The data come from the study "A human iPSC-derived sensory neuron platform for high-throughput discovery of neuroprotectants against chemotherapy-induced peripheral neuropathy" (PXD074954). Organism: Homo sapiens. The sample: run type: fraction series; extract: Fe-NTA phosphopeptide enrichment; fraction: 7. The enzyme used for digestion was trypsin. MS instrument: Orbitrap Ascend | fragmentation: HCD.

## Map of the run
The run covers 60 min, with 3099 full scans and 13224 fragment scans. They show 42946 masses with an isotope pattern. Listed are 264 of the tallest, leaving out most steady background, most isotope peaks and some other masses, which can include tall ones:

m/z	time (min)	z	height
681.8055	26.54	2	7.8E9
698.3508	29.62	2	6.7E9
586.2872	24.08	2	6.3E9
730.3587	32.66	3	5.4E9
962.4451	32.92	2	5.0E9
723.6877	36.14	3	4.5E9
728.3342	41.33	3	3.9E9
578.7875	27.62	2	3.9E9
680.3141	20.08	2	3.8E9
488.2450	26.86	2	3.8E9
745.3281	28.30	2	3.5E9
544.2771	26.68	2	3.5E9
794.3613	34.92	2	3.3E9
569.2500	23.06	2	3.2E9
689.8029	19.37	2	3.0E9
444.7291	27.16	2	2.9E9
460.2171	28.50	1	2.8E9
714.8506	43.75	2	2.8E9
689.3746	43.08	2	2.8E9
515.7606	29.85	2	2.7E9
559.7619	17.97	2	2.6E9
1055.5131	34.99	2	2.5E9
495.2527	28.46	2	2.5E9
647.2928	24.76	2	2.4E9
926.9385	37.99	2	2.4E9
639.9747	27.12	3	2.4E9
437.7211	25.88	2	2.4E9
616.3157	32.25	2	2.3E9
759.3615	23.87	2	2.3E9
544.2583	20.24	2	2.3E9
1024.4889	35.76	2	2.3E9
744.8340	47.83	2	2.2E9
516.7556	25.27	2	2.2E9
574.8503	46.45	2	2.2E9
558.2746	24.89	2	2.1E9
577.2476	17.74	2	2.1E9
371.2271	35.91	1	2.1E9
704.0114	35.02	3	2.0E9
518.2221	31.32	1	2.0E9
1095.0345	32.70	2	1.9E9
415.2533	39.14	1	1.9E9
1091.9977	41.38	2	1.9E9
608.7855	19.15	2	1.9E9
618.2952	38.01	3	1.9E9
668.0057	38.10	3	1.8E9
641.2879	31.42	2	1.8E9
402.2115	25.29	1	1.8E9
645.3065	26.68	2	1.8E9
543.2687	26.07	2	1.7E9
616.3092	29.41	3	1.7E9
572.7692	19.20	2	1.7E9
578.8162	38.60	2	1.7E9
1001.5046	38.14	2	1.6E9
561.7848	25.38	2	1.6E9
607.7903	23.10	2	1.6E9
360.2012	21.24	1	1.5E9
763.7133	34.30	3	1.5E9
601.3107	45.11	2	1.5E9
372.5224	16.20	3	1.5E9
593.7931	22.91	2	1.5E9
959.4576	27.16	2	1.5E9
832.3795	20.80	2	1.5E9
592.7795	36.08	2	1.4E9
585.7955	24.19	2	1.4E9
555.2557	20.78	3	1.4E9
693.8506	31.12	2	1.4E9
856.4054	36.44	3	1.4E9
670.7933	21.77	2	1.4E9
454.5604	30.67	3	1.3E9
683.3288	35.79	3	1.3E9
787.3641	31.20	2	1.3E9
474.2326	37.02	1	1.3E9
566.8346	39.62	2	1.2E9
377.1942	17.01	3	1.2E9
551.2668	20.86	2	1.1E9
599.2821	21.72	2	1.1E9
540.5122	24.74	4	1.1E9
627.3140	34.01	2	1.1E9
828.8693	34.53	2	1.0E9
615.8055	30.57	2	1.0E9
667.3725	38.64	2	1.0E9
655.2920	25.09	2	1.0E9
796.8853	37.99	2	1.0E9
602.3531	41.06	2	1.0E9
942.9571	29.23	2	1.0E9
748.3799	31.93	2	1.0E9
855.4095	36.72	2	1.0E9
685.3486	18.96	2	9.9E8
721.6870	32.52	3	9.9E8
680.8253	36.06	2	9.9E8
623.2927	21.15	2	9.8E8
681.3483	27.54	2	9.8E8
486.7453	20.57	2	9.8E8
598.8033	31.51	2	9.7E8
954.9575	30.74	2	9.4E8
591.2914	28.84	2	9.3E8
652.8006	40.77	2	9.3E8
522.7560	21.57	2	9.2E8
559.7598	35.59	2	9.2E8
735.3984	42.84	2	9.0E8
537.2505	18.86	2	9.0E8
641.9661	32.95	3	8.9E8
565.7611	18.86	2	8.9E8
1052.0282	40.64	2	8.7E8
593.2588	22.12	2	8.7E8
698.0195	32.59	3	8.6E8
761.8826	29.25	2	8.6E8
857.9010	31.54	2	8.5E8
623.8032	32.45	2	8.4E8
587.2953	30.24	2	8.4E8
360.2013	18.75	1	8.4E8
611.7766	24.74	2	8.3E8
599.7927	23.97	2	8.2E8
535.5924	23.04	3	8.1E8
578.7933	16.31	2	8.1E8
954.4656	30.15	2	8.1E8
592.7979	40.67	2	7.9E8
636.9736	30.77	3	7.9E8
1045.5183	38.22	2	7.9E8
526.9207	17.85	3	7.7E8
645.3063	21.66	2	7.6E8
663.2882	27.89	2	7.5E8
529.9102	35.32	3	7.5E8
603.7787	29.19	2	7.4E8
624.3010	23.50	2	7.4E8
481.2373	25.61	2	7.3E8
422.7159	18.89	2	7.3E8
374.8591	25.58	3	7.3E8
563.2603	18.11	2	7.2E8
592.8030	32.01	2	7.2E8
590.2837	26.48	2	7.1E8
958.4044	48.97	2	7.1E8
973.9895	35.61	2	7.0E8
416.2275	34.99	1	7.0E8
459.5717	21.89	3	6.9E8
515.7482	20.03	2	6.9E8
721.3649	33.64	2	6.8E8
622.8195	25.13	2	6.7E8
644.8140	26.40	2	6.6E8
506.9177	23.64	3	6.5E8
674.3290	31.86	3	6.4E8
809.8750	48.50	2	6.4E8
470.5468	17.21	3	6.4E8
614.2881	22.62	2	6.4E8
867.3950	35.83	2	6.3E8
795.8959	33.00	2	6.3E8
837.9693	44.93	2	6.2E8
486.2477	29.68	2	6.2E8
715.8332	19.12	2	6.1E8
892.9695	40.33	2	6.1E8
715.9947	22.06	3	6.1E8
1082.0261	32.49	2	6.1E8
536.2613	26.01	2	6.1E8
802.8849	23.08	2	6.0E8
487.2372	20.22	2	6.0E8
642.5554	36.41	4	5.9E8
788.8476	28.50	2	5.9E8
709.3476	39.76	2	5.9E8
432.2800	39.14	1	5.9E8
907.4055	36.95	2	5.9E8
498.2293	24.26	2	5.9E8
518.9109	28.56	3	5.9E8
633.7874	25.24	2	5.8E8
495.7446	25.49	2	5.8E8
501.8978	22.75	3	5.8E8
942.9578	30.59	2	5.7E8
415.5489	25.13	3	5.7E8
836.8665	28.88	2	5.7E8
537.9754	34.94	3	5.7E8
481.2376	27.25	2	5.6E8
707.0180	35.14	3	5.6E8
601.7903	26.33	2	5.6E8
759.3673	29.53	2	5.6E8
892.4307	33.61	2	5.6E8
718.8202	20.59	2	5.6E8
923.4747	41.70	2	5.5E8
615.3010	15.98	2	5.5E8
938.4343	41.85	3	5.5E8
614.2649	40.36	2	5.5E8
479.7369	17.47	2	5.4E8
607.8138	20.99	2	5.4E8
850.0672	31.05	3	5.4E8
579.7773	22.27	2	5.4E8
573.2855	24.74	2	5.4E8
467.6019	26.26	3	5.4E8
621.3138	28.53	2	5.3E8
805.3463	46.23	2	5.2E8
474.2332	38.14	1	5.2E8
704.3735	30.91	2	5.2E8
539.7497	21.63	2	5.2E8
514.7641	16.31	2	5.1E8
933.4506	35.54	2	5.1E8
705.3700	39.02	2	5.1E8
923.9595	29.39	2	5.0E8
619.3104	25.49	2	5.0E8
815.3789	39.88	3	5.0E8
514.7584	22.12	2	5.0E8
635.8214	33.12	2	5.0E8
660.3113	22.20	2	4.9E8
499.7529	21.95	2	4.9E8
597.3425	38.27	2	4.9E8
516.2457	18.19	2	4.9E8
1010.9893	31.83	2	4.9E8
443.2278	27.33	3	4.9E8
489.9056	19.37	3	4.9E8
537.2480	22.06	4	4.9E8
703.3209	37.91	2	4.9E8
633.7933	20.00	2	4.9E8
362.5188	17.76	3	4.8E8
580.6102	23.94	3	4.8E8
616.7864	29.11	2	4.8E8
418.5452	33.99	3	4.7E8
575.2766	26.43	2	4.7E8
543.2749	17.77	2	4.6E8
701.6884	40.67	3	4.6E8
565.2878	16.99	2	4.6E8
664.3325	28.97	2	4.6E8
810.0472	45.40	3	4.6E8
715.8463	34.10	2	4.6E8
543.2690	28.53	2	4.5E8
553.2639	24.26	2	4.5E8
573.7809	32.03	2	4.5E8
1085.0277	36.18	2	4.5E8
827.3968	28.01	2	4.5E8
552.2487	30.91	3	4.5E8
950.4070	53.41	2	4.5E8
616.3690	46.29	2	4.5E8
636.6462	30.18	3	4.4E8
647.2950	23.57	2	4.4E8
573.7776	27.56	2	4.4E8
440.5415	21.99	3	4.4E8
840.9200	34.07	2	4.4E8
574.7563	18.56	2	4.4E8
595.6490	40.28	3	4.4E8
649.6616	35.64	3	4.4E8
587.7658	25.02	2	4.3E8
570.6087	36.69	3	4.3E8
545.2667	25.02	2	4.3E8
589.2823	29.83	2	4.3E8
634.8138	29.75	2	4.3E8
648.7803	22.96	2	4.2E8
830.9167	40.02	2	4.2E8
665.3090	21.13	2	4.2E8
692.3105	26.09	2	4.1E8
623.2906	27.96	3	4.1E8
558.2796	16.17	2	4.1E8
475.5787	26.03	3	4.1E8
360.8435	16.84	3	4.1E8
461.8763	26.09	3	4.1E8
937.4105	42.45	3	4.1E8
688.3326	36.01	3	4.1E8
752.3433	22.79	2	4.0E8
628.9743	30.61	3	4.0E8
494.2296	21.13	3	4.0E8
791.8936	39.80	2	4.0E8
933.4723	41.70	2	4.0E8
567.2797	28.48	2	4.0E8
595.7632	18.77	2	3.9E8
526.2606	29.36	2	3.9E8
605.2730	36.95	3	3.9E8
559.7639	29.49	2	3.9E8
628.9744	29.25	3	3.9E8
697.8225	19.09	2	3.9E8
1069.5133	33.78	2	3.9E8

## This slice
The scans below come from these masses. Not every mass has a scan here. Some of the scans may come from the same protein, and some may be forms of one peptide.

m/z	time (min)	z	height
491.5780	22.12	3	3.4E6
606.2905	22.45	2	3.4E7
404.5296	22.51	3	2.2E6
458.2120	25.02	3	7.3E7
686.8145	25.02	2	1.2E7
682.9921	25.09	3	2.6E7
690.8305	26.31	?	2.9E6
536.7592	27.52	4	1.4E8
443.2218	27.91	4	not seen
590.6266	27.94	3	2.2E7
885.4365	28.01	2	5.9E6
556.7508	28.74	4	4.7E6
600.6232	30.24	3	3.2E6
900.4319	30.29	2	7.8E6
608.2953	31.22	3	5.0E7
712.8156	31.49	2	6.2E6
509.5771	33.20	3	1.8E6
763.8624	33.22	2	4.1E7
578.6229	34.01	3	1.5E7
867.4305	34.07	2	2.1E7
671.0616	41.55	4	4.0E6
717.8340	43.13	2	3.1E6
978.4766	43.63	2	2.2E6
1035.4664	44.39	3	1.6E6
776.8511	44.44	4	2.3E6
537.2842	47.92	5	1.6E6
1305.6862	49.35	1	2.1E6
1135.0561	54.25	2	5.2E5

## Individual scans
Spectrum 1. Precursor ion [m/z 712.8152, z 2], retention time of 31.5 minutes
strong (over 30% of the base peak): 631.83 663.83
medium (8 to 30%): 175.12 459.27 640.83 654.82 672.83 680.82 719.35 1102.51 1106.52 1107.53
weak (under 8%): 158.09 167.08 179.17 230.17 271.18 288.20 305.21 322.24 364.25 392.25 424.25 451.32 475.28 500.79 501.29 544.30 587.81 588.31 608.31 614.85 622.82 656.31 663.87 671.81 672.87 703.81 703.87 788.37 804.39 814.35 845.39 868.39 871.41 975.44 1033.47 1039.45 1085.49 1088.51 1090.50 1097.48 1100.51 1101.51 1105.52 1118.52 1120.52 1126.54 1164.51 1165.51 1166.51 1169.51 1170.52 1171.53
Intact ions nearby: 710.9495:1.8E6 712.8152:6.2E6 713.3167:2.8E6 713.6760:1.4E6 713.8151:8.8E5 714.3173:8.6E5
Candidates:
#1 [TMTpro]-SM[Oxidation]S[Phospho]MEGNIR - 98%
Protein: Partitioning defective 3 homolog B (PARD3B, Q8TEW8)
Matched peaks: 158.09 y1-NH3, 175.12 y1, 271.18 y2-NH3, 288.20 y2, 305.21 intact tag, 364.25 a1, 392.25 b1, 459.27 y4, 475.28 b2-CH4SO, 588.31 y5, 608.31 b3-H3PO4, 663.83 precursor-H3PO4^2+, 680.82 precursor-CH4SO^2+, 703.81 precursor-H2O^2+, 719.35 y6, 788.37 y7-H3PO4, 868.39 b5-H3PO4, 1039.45 b7-H3PO4

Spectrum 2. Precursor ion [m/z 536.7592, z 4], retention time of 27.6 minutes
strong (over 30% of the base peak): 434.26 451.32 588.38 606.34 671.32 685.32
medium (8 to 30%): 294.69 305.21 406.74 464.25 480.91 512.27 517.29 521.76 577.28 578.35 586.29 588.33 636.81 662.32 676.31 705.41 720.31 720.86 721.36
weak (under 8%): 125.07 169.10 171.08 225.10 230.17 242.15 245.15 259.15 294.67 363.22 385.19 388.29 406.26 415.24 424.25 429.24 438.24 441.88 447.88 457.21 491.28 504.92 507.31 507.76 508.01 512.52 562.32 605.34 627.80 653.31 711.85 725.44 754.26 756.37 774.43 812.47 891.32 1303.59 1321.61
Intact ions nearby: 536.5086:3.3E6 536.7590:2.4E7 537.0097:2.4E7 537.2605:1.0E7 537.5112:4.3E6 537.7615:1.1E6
Candidates:
#1 [TMTpro]-ETAVS[Phospho]TEDDSHHK[TMTpro] - 65%
#2 [TMTpro]-ETAVST[Phospho]EDDSHHK[TMTpro] - 35%
The peaks do not settle the modification site.
Protein: SPARC-like protein 1 (SPARCL1, Q14515)
Matched peaks (best match): 225.10 int(SH), 294.69 y2^2+, 305.21 intact tag, 363.22 y3^2+, 406.26 a1, 406.74 y4^2+, 434.26 b1, 451.32 y1, 464.25 y5^2+, 507.31 a2, 512.27 precursor-H3PO4^4+, 512.52 precursor-H3PO4^4+ 13C, 517.29 b2-H2O, 521.76 y6^2+, 577.28 y7-H2O^2+, 578.35 a3, 586.29 y7^2+, 588.33 b3-H2O, 588.38 y2, 606.34 b3, 627.80 y8-H2O^2+, 636.81 y8^2+, 671.32 y9-H3PO4^2+, 705.41 b4, 720.31 y9^2+, 720.86 y10-H3PO4^2+, 721.36 y10-H3PO4^2+ 13C, 725.44 y3, 756.37 y11-H3PO4^2+, 774.43 b5-H3PO4, 812.47 y4, 1321.61 b10-H3PO4

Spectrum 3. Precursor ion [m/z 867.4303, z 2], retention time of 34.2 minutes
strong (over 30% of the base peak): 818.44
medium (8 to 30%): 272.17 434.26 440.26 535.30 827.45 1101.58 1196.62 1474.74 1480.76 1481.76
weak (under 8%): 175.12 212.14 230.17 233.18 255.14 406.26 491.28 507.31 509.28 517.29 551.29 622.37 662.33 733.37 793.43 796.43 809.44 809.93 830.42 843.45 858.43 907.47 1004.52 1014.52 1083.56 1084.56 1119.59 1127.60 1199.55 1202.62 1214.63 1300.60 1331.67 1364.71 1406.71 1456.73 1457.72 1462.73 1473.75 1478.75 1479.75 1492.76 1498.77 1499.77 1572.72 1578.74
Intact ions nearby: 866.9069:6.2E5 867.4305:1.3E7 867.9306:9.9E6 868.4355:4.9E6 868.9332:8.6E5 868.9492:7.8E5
Candidates:
#1 [TMTpro]-ETPPNGNLS[Phospho]PAPR - 99%
Protein: Protein PRRC2A (PRRC2A, P48634)
Matched peaks: 175.12 y1, 255.14 y2-NH3, 272.17 y2, 406.26 a1, 434.26 b1, 440.26 y4, 507.31 a2, 509.28 y5-H3PO4, 517.29 b2-H2O, 535.30 b2, 551.29 y11-H3PO4^2+, 622.37 y6-H3PO4, 793.43 y8-H3PO4, 818.44 precursor-H3PO4^2+, 843.45 b5, 858.43 precursor-H2O^2+, 907.47 y9-H3PO4, 1004.52 y10-H3PO4, 1014.52 b7, 1101.58 y11-H3PO4, 1127.60 b8, 1196.62 b9-H3PO4, 1199.55 y11, 1202.62 y12-H3PO4, 1300.60 y12, 1364.71 b11-H3PO4

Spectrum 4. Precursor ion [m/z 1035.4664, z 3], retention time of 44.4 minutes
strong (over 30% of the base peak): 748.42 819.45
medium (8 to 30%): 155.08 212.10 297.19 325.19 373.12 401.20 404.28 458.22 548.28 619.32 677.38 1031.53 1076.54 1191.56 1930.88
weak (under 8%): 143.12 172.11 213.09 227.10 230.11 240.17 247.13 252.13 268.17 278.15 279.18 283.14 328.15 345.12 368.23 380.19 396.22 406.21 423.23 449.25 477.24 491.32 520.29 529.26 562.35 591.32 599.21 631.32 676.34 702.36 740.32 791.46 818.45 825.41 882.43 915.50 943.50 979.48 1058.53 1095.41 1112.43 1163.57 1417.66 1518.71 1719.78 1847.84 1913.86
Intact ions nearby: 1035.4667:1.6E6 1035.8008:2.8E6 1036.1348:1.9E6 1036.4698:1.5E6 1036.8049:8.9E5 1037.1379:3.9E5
Candidates:
#1 [TMTpro]-VSADAAPDC[Carbamidomethyl]PETSNQT[Phospho]PPGPGAAAGPGID - 98%
Protein: tRNA (guanine(26)-N(2))-dimethyltransferase (TRMT1, Q9NXH9)
Matched peaks: 155.08 int(PG), 212.10 int(GPG), 213.09 int(PD), 227.10 int(PE), 247.13 y2, 252.13 int(PPG), 268.17 int(PGI), 283.14 int(GPGA), 325.19 int(GPGI), 328.15 int(PET), 373.12 int(PDC[Carbamidomethyl]), 380.19 int(PGPGA), 401.20 y4, 404.28 b1, 406.21 int(PPGPG), 458.22 y5, 477.24 int(PPGPGA), 491.32 b2, 529.26 y6, 562.35 b3, 599.21 int(PDC[Carbamidomethyl]PE), 677.38 b4, 748.42 b5, 791.46 a6, 819.45 b6, 825.41 y10, 882.43 y11, 979.48 y12, 1031.53 b8, 1058.53 y13-H2O, 1076.54 y13, 1163.57 a9, 1191.56 b9, 1417.66 b11, 1518.71 b12, 1719.78 b14, 1847.84 b15, 1930.88 b16-H3PO4

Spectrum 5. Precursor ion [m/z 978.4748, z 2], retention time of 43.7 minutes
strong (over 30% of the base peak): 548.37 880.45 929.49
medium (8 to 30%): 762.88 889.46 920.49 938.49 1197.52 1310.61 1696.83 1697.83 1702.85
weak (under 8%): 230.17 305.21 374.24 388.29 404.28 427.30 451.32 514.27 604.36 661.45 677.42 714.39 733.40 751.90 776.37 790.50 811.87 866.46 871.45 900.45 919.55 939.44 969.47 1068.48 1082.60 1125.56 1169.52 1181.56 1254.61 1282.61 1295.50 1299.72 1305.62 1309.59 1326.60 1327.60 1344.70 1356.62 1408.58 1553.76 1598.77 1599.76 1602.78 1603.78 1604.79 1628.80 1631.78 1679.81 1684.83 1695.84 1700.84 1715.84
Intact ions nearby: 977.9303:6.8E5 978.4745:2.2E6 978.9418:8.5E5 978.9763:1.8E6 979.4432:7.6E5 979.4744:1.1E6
Candidates:
#1 [TMTpro]-S[Phospho]EGSEYEELPK[TMTpro] - 70%
#2 [TMTpro]-SEGS[Phospho]EYEELPK[TMTpro] - 30%
The peaks do not settle the modification site.
Protein: Protein PRRC2A (PRRC2A, P48634) (or a close relative)
Matched peaks (best match): 305.21 intact tag, 451.32 y1, 548.37 y2, 661.45 y3, 776.37 b5-H3PO4, 790.50 y4, 919.55 y5, 929.49 precursor-H3PO4^2+, 939.44 b6-H3PO4, 969.47 precursor-H2O^2+, 1068.48 b7-H3PO4, 1082.60 y6, 1197.52 b8-H3PO4, 1295.50 b8, 1310.61 b9-H3PO4, 1408.58 b9

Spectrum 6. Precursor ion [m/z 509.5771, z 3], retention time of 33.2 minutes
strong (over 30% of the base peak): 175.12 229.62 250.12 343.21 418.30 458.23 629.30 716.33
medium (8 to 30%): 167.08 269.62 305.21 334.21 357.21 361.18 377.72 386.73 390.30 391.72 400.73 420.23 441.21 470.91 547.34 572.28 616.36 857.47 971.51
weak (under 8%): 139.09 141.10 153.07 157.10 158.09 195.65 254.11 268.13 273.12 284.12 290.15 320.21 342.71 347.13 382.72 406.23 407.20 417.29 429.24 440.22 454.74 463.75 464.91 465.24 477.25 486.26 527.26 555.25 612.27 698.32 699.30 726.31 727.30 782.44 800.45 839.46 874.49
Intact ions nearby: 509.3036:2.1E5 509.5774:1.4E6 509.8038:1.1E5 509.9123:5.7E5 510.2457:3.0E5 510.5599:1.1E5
Candidates:
#1 [TMTpro]-IES[Phospho]PSGNPADR - 99%
Protein: Partitioning defective 3 homolog B (PARD3B, Q8TEW8)
Matched peaks: 158.09 y1-NH3, 175.12 y1, 229.62 y4^2+, 273.12 y2-NH3, 284.12 int(PAD), 290.15 y2, 305.21 intact tag, 361.18 y3, 390.30 a1, 407.20 y8^2+, 418.30 b1, 440.22 y4-H2O, 441.21 y4-NH3, 458.23 y4, 547.34 b2, 555.25 y5-NH3, 572.28 y5, 612.27 y6-NH3, 616.36 b3-H3PO4, 629.30 y6, 698.32 y7-H2O, 699.30 y7-NH3, 716.33 y7, 800.45 b5-H3PO4, 857.47 b6-H3PO4, 971.51 b7-H3PO4

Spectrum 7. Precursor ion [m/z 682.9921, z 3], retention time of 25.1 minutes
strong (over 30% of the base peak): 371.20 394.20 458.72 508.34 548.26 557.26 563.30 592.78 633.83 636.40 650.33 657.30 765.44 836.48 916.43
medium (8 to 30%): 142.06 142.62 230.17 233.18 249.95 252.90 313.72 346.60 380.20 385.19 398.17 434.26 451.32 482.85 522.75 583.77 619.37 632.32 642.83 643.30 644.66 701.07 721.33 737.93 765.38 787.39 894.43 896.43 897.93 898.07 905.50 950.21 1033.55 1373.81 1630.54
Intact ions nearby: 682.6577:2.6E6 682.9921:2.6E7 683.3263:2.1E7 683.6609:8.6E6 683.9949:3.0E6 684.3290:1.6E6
Candidates:
#1 [TMTpro]-EESHEQS[Phospho]AEQGK[TMTpro] - 99%
Protein: SPARC-like protein 1 (SPARCL1, Q14515)
Matched peaks: 385.19 b4-H2O^2+, 394.20 b4^2+, 434.26 b1, 451.32 y1, 458.72 b5^2+, 508.34 y2, 522.75 b6^2+, 557.26 b7-H3PO4^2+, 563.30 b2, 592.78 b8-H3PO4^2+, 619.37 y3-NH3, 632.32 b3-H2O, 636.40 y3, 650.33 b3, 657.30 b9-H3PO4^2+, 721.33 b10-H3PO4^2+, 765.44 y4, 787.39 b4, 836.48 y5, 905.50 y6-H3PO4, 916.43 b5, 1033.55 y7-H3PO4

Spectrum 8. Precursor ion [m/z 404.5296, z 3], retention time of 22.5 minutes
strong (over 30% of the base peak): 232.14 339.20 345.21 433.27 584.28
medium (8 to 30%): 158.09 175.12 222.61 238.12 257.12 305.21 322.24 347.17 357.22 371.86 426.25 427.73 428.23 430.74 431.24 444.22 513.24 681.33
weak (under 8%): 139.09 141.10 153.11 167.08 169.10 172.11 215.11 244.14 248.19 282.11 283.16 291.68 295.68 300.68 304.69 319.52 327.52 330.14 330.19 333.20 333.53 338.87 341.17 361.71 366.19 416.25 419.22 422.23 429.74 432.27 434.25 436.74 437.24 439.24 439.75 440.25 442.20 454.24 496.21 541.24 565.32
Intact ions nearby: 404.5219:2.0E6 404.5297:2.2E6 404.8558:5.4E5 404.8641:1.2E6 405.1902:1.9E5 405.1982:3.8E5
Candidates:
#1 [TMTpro]-QPAS[Phospho]PDGR - 99%
Protein: Arginine-glutamic acid dipeptide repeats protein (RERE, Q9P2R6)
Matched peaks: 141.10 int(PA-CO), 158.09 y1-NH3, 169.10 int(PA), 175.12 y1, 215.11 y2-NH3, 222.61 y4^2+, 232.14 y2, 257.12 y5-H3PO4^2+, 305.21 intact tag, 330.14 y3-NH3, 341.17 y7-H3PO4^2+, 347.17 y3, 433.27 b1, 444.22 y4, 513.24 y5-H3PO4, 584.28 y6-H3PO4, 681.33 y7-H3PO4

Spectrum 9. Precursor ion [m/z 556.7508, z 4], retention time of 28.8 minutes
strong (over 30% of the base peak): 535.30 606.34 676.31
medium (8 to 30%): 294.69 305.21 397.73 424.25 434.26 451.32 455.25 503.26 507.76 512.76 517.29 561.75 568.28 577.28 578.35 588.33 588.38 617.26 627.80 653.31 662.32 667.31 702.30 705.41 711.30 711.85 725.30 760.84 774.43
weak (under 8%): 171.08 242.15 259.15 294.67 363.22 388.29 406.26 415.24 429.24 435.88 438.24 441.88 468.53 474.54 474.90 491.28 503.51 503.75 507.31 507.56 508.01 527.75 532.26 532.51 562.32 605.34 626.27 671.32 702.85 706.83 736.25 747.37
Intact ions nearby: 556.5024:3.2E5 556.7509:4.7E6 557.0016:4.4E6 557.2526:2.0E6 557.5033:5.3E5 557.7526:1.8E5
Candidates:
#1 [TMTpro]-ETAVS[Phospho]TEDDS[Phospho]HHK[TMTpro] - 95%
Protein: SPARC-like protein 1 (SPARCL1, Q14515)
Matched peaks: 294.69 y2^2+, 305.21 intact tag, 363.22 y3^2+, 397.73 y4-H3PO4^2+, 406.26 a1, 434.26 b1, 451.32 y1, 455.25 y5-H3PO4^2+, 507.31 a2, 512.76 y6-H3PO4^2+, 517.29 b2-H2O, 532.26 precursor-H3PO4^4+, 532.51 precursor-H3PO4^4+ 13C, 535.30 b2, 561.75 y6^2+, 577.28 y7-H3PO4^2+, 578.35 a3, 588.33 b3-H2O, 588.38 y2, 606.34 b3, 617.26 y7-H2O^2+, 626.27 y7^2+, 627.80 y8-H3PO4^2+, 705.41 b4, 711.30 y9-H3PO4^2+, 760.84 y10-H3PO4^2+, 774.43 b5-H3PO4

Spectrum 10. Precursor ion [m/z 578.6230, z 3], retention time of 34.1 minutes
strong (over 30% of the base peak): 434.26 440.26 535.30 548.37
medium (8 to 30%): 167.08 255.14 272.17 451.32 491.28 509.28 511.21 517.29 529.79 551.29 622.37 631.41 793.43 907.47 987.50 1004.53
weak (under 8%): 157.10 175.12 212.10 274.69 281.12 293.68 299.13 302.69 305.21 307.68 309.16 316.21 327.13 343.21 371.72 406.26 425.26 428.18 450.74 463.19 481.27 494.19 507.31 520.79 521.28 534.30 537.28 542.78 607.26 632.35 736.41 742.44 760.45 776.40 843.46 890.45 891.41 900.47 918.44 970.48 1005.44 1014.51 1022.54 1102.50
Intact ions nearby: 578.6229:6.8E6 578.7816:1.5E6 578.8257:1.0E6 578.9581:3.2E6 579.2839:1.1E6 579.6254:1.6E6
Same neutral mass as scan 3, at another charge and at about the same time. Shared peaks include that scan's b1, b2, b5, b7, y1, y2 and y4.
Candidates:
#1 [TMTpro]-ETPPNGNLS[Phospho]PAPR - 99%
Protein: Protein PRRC2A (PRRC2A, P48634)
Matched peaks: 175.12 y1, 212.10 int(PN), 255.14 y2-NH3, 272.17 y2, 305.21 intact tag, 309.16 int(PPN), 343.21 y3, 406.26 a1, 434.26 b1, 440.26 y4, 507.31 a2, 509.28 y5-H3PO4, 517.29 b2-H2O, 535.30 b2, 551.29 y11-H3PO4^2+, 607.26 y5, 622.37 y6-H3PO4, 632.35 b3, 736.41 y7-H3PO4, 793.43 y8-H3PO4, 843.46 b5, 891.41 y8, 900.47 b6, 907.47 y9-H3PO4, 1004.53 y10-H3PO4, 1005.44 y9, 1014.51 b7, 1102.50 y10

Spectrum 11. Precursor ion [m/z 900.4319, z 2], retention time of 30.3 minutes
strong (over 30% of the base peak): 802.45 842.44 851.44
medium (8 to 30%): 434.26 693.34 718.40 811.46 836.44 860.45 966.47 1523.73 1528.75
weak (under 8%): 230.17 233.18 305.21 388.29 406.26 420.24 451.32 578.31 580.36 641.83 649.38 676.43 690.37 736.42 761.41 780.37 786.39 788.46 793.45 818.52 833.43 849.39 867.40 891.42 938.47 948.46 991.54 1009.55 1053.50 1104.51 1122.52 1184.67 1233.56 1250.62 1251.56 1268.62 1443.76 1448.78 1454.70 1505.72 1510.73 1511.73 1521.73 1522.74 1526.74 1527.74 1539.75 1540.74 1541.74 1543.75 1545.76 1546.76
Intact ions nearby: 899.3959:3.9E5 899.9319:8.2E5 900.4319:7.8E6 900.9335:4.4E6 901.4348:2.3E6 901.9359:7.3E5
Candidates:
#1 [TMTpro]-EGSDSSVSS[Phospho]EK[TMTpro] - 98%
Protein: Nuclear protein MDM1 (MDM1, Q8TC05)
Matched peaks: 305.21 intact tag, 406.26 a1, 434.26 b1, 451.32 y1, 578.31 b3, 580.36 y2, 649.38 y3-H3PO4, 693.34 b4, 736.42 y4-H3PO4, 780.37 b5, 849.39 b6-H2O, 851.44 precursor-H3PO4^2+, 867.40 b6, 891.42 precursor-H2O^2+, 938.47 a7, 948.46 b7-H2O, 966.47 b7, 1009.55 y7-H3PO4, 1053.50 b8, 1122.52 b9-H3PO4, 1251.56 b10-H3PO4, 1268.62 y10-H3PO4

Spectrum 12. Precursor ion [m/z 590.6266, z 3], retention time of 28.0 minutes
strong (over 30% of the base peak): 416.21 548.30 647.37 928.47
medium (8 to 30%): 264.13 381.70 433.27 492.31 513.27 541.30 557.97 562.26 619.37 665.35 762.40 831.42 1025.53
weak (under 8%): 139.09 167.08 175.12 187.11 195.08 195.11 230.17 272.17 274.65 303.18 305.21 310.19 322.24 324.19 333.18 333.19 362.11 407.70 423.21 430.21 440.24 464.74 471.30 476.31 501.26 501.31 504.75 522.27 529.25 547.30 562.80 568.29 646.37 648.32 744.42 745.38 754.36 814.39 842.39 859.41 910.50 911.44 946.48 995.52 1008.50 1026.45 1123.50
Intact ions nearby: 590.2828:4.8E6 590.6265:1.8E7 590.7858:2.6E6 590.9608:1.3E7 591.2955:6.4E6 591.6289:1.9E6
Candidates:
#1 [TMTpro]-QDVPPS[Phospho]PPQHQR - 99%
Protein: Partitioning defective 3 homolog B (PARD3B, Q8TEW8)
Matched peaks: 175.12 y1, 195.11 int(PP), 303.18 y2, 305.21 intact tag, 333.18 y5^2+, 362.11 int(PPS[Phospho]), 381.70 y6^2+, 416.21 y7-H3PO4^2+, 423.21 y3-NH3, 433.27 b1, 440.24 y3, 464.74 y8-H3PO4^2+, 513.27 y9-H3PO4^2+, 548.30 b2, 557.97 precursor-H3PO4^3+, 562.26 y9^2+, 562.80 y10-H3PO4^2+, 568.29 y4, 619.37 a3, 647.37 b3, 648.32 y5-NH3, 665.35 y5, 744.42 b4, 745.38 y6-NH3, 762.40 y6, 831.42 y7-H3PO4, 910.50 b6-H3PO4, 928.47 y8-H3PO4, 1025.53 y9-H3PO4, 1026.45 y8, 1123.50 y9

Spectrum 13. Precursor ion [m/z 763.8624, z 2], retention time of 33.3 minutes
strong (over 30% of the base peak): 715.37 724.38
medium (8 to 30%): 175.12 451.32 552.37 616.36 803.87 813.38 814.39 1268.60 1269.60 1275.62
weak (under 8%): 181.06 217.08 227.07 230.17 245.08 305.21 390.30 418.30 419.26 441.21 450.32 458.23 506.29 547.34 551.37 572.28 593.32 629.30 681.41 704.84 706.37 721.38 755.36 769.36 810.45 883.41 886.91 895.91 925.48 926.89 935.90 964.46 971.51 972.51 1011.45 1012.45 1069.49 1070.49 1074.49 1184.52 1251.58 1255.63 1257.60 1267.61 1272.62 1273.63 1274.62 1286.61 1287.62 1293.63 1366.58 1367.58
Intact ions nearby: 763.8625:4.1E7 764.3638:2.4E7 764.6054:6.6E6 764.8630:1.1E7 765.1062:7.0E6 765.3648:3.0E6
The same neutral mass as scan 6, at another charge and at about the same time. The peaks in common include scan 6's b1, b2, y1, y4, y5 and y6.
Candidates:
#1 [TMTpro]-IES[Phospho]PSGNPADR - 99%
Protein: Partitioning defective 3 homolog B (PARD3B, Q8TEW8)
Matched peaks: 175.12 y1, 305.21 intact tag, 390.30 a1, 418.30 b1, 441.21 y4-NH3, 458.23 y4, 547.34 b2, 572.28 y5, 616.36 b3-H3PO4, 629.30 y6, 813.38 y8, 971.51 b7-H3PO4, 1011.45 y10-H3PO4, 1069.49 b7

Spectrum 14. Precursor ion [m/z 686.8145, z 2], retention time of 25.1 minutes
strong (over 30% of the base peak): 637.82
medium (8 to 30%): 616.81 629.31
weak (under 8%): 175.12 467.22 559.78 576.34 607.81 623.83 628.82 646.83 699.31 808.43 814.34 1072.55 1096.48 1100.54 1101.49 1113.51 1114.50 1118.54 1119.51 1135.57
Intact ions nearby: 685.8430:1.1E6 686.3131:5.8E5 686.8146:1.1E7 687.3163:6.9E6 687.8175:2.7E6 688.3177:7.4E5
Candidates:
#1 [TMTpro]-RDYS[Phospho]YER - 98%
Protein: Protein PRRC2A (PRRC2A, P48634)
Matched peaks: 175.12 y1, 467.22 y3, 576.34 b2, 637.82 precursor-H3PO4^2+, 699.31 y5-H3PO4, 808.43 b4-H3PO4, 814.34 y6-H3PO4, 1100.54 b6-H3PO4

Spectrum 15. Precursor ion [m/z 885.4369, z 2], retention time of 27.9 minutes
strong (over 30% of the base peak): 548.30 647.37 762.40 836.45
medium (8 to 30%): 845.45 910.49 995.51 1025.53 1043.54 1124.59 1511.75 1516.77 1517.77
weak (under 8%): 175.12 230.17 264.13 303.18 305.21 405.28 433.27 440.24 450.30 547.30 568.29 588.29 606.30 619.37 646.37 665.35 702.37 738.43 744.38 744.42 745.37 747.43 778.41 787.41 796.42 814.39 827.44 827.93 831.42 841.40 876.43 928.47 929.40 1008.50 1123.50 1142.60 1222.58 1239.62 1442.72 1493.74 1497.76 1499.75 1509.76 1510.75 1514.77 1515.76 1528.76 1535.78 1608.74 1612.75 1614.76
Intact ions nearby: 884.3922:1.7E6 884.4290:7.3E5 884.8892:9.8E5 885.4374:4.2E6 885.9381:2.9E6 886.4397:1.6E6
The same neutral mass as scan 12, in a different charge state and at about the same time. The peaks in common include that scan's b4, y1, y2, y3, y4, y5, y6 and y9.
Candidates:
#1 [TMTpro]-QDVPPS[Phospho]PPQHQR - 99%
Protein: Partitioning defective 3 homolog B (PARD3B, Q8TEW8)
Matched peaks: 175.12 y1, 303.18 y2, 305.21 intact tag, 405.28 a1, 433.27 b1, 440.24 y3, 548.30 b2, 568.29 y4, 588.29 int(PPQHQ), 619.37 a3, 647.37 b3, 665.35 y5, 744.42 b4, 745.37 y6-NH3, 762.40 y6, 831.42 y7-H3PO4, 836.45 precursor-H3PO4^2+, 876.43 precursor-H2O^2+, 910.49 b6-H3PO4, 928.47 y8-H3PO4, 929.40 y7, 1025.53 y9-H3PO4, 1123.50 y9, 1124.59 y10-H3PO4, 1222.58 y10, 1239.62 y11-H3PO4

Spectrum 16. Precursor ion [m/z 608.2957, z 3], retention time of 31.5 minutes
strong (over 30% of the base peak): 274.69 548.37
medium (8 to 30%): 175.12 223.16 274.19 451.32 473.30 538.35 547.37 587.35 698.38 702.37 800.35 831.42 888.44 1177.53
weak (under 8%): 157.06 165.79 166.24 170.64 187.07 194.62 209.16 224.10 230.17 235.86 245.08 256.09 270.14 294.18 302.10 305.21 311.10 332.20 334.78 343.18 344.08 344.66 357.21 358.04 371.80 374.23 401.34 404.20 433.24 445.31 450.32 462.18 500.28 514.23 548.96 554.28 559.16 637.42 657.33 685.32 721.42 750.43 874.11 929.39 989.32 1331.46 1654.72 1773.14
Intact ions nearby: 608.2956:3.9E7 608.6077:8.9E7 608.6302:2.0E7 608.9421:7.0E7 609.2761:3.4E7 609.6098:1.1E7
Candidates:
#1 [TMTpro]-S[Phospho]VNDEGSSDPK[TMTpro] - 99%
Protein: Arginine-glutamic acid dipeptide repeats protein (RERE, Q9P2R6)
Matched peaks: 187.07 int(EG), 245.08 int(DE), 274.69 y2^2+, 302.10 int(DEG), 305.21 intact tag, 332.20 y3^2+, 451.32 y1, 473.30 b2-H3PO4, 548.37 y2, 587.35 b3-H3PO4, 657.33 a3, 685.32 b3, 702.37 b4-H3PO4, 750.43 y4, 800.35 b4, 831.42 b5-H3PO4, 888.44 b6-H3PO4, 929.39 b5, 1177.53 b9-H3PO4

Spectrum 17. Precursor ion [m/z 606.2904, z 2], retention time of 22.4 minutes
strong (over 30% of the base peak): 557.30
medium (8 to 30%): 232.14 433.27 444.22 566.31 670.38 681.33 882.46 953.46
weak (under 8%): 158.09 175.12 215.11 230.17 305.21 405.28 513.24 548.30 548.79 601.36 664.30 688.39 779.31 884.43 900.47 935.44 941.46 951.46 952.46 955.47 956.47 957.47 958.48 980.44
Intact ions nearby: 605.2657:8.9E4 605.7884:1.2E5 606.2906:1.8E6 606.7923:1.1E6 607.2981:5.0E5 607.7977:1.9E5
Same neutral mass as scan 8, at another charge and at about the same time. The peaks in common include scan 8's b1, y1, y2 and y4.
Candidates:
#1 [TMTpro]-QPAS[Phospho]PDGR - 99%
Protein: Arginine-glutamic acid dipeptide repeats protein (RERE, Q9P2R6)
Matched peaks: 158.09 y1-NH3, 175.12 y1, 215.11 y2-NH3, 232.14 y2, 305.21 intact tag, 405.28 a1, 433.27 b1, 444.22 y4, 513.24 y5-H3PO4, 557.30 precursor-H3PO4^2+, 601.36 b3, 670.38 b4-H3PO4, 681.33 y7-H3PO4, 779.31 y7, 882.46 b6-H3PO4, 980.44 b6

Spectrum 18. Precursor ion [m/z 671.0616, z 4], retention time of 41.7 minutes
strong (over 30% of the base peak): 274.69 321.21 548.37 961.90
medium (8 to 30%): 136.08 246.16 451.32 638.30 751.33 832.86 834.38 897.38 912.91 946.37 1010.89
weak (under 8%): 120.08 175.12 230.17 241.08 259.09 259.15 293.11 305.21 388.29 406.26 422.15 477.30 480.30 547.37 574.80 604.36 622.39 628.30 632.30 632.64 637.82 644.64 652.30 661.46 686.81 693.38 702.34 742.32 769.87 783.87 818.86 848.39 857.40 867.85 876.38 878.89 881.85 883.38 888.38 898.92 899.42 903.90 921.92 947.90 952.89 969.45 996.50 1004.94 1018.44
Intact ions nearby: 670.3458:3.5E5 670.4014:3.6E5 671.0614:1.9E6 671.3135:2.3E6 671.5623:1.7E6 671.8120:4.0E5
Candidates:
#1 [TMTpro]-TASETRS[Phospho]EGS[Phospho]EYEEIPK[TMTpro] - 55%
#2 [TMTpro]-TASET[Phospho]RSEGS[Phospho]EYEEIPK[TMTpro] - 35%
#3 [TMTpro]-TAS[Phospho]ETRSEGS[Phospho]EYEEIPK[TMTpro] - 5%
The peaks do not settle the modification site.
Protein: Protein PRRC2A (PRRC2A, P48634)
Matched peaks (best match): 136.08 immonium Y, 241.08 int(EE-H2O), 259.09 int(EE), 274.69 y2^2+, 293.11 int(EY), 305.21 intact tag, 406.26 b1, 422.15 int(EYE), 451.32 y1, 477.30 b2, 548.37 y2, 574.80 b8-H3PO4^2+, 652.30 b9^2+, 661.46 y3, 686.81 b10-H3PO4^2+, 693.38 b4, 751.33 b11-H3PO4^2+, 832.86 b12-H3PO4^2+, 881.85 b12^2+, 897.38 b13-H3PO4^2+, 946.37 b13^2+, 961.90 b14-H3PO4^2+, 1010.89 b14^2+, 1018.44 b15-H3PO4^2+

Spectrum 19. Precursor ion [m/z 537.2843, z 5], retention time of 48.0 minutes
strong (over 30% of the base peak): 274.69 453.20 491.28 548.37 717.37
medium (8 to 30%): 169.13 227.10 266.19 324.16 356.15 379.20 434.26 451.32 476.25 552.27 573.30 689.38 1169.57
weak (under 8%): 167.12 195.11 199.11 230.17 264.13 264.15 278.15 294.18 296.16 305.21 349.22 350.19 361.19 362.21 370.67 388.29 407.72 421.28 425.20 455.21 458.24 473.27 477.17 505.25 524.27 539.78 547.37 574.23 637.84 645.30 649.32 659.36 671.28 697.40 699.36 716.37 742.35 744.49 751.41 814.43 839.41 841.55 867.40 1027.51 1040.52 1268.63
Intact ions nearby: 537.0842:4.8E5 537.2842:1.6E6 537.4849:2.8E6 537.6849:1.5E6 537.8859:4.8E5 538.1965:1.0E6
Candidates:
#1 [TMTpro]-EGPEPPEEVPPPTT[Phospho]PPVPK[TMTpro] - 80%
#2 [TMTpro]-EGPEPPEEVPPPT[Phospho]TPPVPK[TMTpro] - 20%
The peaks do not settle the modification site.
Protein: Protein PRRC2A (PRRC2A, P48634)
Matched peaks (best match): 167.12 int(PP-CO), 195.11 int(PP), 199.11 int(PT), 227.10 int(PE), 274.69 y2^2+, 278.15 int(PPT-H2O), 294.18 int(VPP), 296.16 int(PPT), 305.21 intact tag, 324.16 int(PEP), 356.15 int(PEE), 421.28 y5^2+, 434.26 b1, 451.32 y1, 453.20 int(EPPE), 455.21 int(PEEV), 473.27 b2-H2O, 477.17 int(PPTT[Phospho]), 491.28 b2, 548.37 y2, 552.27 int(PPEEV), 574.23 int(PPPTT[Phospho]), 649.32 int(PPEEVP), 659.36 y9^2+, 671.28 int(PPPTT[Phospho]P), 689.38 a4, 699.36 b4-H2O, 717.37 b4, 744.49 y4, 814.43 b5, 841.55 y5, 1040.52 b7, 1169.57 b8, 1268.63 b9

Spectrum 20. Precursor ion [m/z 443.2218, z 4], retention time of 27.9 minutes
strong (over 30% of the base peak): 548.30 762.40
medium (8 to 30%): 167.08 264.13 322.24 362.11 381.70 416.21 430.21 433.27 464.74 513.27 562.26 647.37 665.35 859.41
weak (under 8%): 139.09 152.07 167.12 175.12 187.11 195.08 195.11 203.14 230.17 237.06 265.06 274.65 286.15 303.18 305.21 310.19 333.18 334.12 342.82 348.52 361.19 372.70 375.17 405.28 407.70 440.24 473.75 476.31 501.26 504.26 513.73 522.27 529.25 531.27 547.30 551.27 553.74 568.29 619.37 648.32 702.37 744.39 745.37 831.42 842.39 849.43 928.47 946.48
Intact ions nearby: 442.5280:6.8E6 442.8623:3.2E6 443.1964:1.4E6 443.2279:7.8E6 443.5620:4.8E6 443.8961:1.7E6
The same neutral mass as scan 12, at another charge and at about the same time. Shared peaks include that scan's y2, y3, y4, y5, y5^2+, y6, y6^2+ and y9^2+.
Candidates:
#1 [TMTpro]-QDVPPS[Phospho]PPQHQR - 99%
Protein: Partitioning defective 3 homolog B (PARD3B, Q8TEW8)
Matched peaks: 167.12 int(PP-CO), 175.12 y1, 195.11 int(PP), 237.06 int(PS[Phospho]-CO), 265.06 int(PS[Phospho]), 286.15 y2-NH3, 303.18 y2, 305.21 intact tag, 333.18 y5^2+, 342.82 y8^3+, 362.11 int(PPS[Phospho]), 375.17 y9^3+, 381.70 y6^2+, 405.28 a1, 416.21 y7-H3PO4^2+, 433.27 b1, 440.24 y3, 464.74 y8-H3PO4^2+, 513.27 y9-H3PO4^2+, 513.73 y8^2+, 531.27 b2-NH3, 548.30 b2, 551.27 y4-NH3, 553.74 y9-NH3^2+, 562.26 y9^2+, 568.29 y4, 619.37 a3, 647.37 b3, 648.32 y5-NH3, 665.35 y5, 745.37 y6-NH3, 762.40 y6, 831.42 y7-H3PO4, 928.47 y8-H3PO4

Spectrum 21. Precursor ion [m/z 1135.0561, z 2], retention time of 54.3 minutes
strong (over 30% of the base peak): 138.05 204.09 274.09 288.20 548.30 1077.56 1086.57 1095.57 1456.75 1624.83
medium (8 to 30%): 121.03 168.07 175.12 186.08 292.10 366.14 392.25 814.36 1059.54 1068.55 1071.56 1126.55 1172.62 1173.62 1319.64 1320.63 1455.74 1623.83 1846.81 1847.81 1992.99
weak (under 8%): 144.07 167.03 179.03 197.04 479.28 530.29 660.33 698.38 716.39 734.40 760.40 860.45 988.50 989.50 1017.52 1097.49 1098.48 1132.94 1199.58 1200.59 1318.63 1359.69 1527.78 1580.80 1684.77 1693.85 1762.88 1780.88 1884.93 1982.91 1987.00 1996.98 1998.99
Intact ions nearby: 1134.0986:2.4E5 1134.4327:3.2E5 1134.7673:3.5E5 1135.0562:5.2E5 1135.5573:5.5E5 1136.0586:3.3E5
Candidates:
#1 [TMTpro]-SSS[Phospho]PAPADIAQTVQEDLR - 99%
Protein: Ras GTPase-activating protein-binding protein 1 (G3BP1, Q13283)
Matched peaks: 175.12 y1, 288.20 y2, 392.25 b1, 479.28 b2, 548.30 b3-H3PO4, 660.33 y5, 716.39 b5-H3PO4, 814.36 b5, 860.45 y7, 988.50 y8, 1059.54 y9, 1097.49 b8, 1126.55 precursor-NH3^2+, 1172.62 y10, 1173.62 y10 13C, 1455.74 y13, 1623.83 y15

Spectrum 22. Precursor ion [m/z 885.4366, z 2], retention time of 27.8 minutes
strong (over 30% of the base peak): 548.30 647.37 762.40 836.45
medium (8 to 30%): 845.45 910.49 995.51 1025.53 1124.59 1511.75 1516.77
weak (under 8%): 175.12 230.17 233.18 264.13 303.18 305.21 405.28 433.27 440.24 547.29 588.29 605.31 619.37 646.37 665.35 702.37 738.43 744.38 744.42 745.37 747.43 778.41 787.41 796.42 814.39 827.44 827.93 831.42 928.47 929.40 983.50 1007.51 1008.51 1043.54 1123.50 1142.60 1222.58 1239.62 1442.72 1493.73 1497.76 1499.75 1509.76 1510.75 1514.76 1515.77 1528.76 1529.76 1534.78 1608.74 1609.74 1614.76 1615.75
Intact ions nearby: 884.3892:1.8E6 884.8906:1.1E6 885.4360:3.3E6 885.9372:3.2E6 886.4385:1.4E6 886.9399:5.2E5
The same neutral mass as scan 20, in a different charge state and at about the same time. The peaks in common include that scan's b1, b2, b3, y1, y2, y3, y5 and y6.
Candidates:
#1 [TMTpro]-QDVPPS[Phospho]PPQHQR - 99%
Protein: Partitioning defective 3 homolog B (PARD3B, Q8TEW8)
Matched peaks: 175.12 y1, 303.18 y2, 305.21 intact tag, 405.28 a1, 433.27 b1, 440.24 y3, 548.30 b2, 588.29 int(PPQHQ), 619.37 a3, 647.37 b3, 665.35 y5, 744.42 b4, 745.37 y6-NH3, 762.40 y6, 831.42 y7-H3PO4, 836.45 precursor-H3PO4^2+, 910.49 b6-H3PO4, 928.47 y8-H3PO4, 929.40 y7, 1025.53 y9-H3PO4, 1123.50 y9, 1124.59 y10-H3PO4, 1222.58 y10, 1239.62 y11-H3PO4

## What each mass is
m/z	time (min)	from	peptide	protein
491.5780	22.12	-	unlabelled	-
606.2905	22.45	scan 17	[TMTpro]-QPAS[Phospho]PDGR	RERE
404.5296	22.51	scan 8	[TMTpro]-QPAS[Phospho]PDGR	RERE
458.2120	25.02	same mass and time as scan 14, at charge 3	[TMTpro]-RDYS[Phospho]YER	PRRC2A
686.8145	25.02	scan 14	[TMTpro]-RDYS[Phospho]YER	PRRC2A
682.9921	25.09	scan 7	[TMTpro]-EESHEQS[Phospho]AEQGK[TMTpro]	SPARCL1
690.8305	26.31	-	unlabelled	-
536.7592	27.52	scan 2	[TMTpro]-ETAVS[Phospho]TEDDSHHK[TMTpro] (site uncertain)	SPARCL1
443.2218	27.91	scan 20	[TMTpro]-QDVPPS[Phospho]PPQHQR	PARD3B
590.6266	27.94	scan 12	[TMTpro]-QDVPPS[Phospho]PPQHQR	PARD3B
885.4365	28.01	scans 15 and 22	[TMTpro]-QDVPPS[Phospho]PPQHQR	PARD3B
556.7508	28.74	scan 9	[TMTpro]-ETAVS[Phospho]TEDDS[Phospho]HHK[TMTpro]	SPARCL1
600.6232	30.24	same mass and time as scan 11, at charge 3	[TMTpro]-EGSDSSVSS[Phospho]EK[TMTpro]	MDM1
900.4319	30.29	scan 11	[TMTpro]-EGSDSSVSS[Phospho]EK[TMTpro]	MDM1
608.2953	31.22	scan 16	[TMTpro]-S[Phospho]VNDEGSSDPK[TMTpro]	RERE
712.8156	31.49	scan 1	[TMTpro]-SM[Oxidation]S[Phospho]MEGNIR	PARD3B
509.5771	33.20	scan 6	[TMTpro]-IES[Phospho]PSGNPADR	PARD3B
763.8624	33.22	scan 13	[TMTpro]-IES[Phospho]PSGNPADR	PARD3B
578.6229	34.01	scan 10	[TMTpro]-ETPPNGNLS[Phospho]PAPR	PRRC2A
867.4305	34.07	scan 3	[TMTpro]-ETPPNGNLS[Phospho]PAPR	PRRC2A
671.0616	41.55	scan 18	[TMTpro]-TASETRS[Phospho]EGS[Phospho]EYEEIPK[TMTpro] (site uncertain)	PRRC2A
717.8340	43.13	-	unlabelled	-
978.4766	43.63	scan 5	[TMTpro]-S[Phospho]EGSEYEELPK[TMTpro] (site uncertain)	PRRC2A (or a close relative)
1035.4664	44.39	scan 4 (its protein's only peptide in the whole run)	[TMTpro]-VSADAAPDC[Carbamidomethyl]PETSNQT[Phospho]PPGPGAAAGPGID	TRMT1 (rests on one peptide)
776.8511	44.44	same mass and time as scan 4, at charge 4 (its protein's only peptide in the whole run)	[TMTpro]-VSADAAPDC[Carbamidomethyl]PETSNQT[Phospho]PPGPGAAAGPGID	TRMT1 (rests on one peptide)
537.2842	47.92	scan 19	[TMTpro]-EGPEPPEEVPPPTT[Phospho]PPVPK[TMTpro] (site uncertain)	PRRC2A
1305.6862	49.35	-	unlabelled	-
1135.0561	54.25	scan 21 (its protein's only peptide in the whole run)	[TMTpro]-SSS[Phospho]PAPADIAQTVQEDLR	G3BP1 (rests on one peptide)

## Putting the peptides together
- Scans 1, 6, 12, 13, 15, 20 and 22: 3 peptides of Partitioning defective 3 homolog B (PARD3B, Q8TEW8). These scans cover residues 88-98, 573-581 and 1157-1168 of its 1205 residues.
- Scans 2, 7 and 9: 2 peptides of SPARC-like protein 1 (SPARCL1, Q14515). These scans cover residues 55-67 and 78-89 of its 664 residues.
- Scans 3, 5, 10, 14, 18 and 19: 5 peptides of Protein PRRC2A (PRRC2A, P48634). These scans cover residues 597-615, 996-1008, 1011-1017 and 1083-1099 of its 2157 residues. 1 of the peptides could also come from a close relative.
- Scans 8, 16 and 17: 2 peptides of Arginine-glutamic acid dipeptide repeats protein (RERE, Q9P2R6). These scans cover residues 591-598 and 692-702 of its 1566 residues.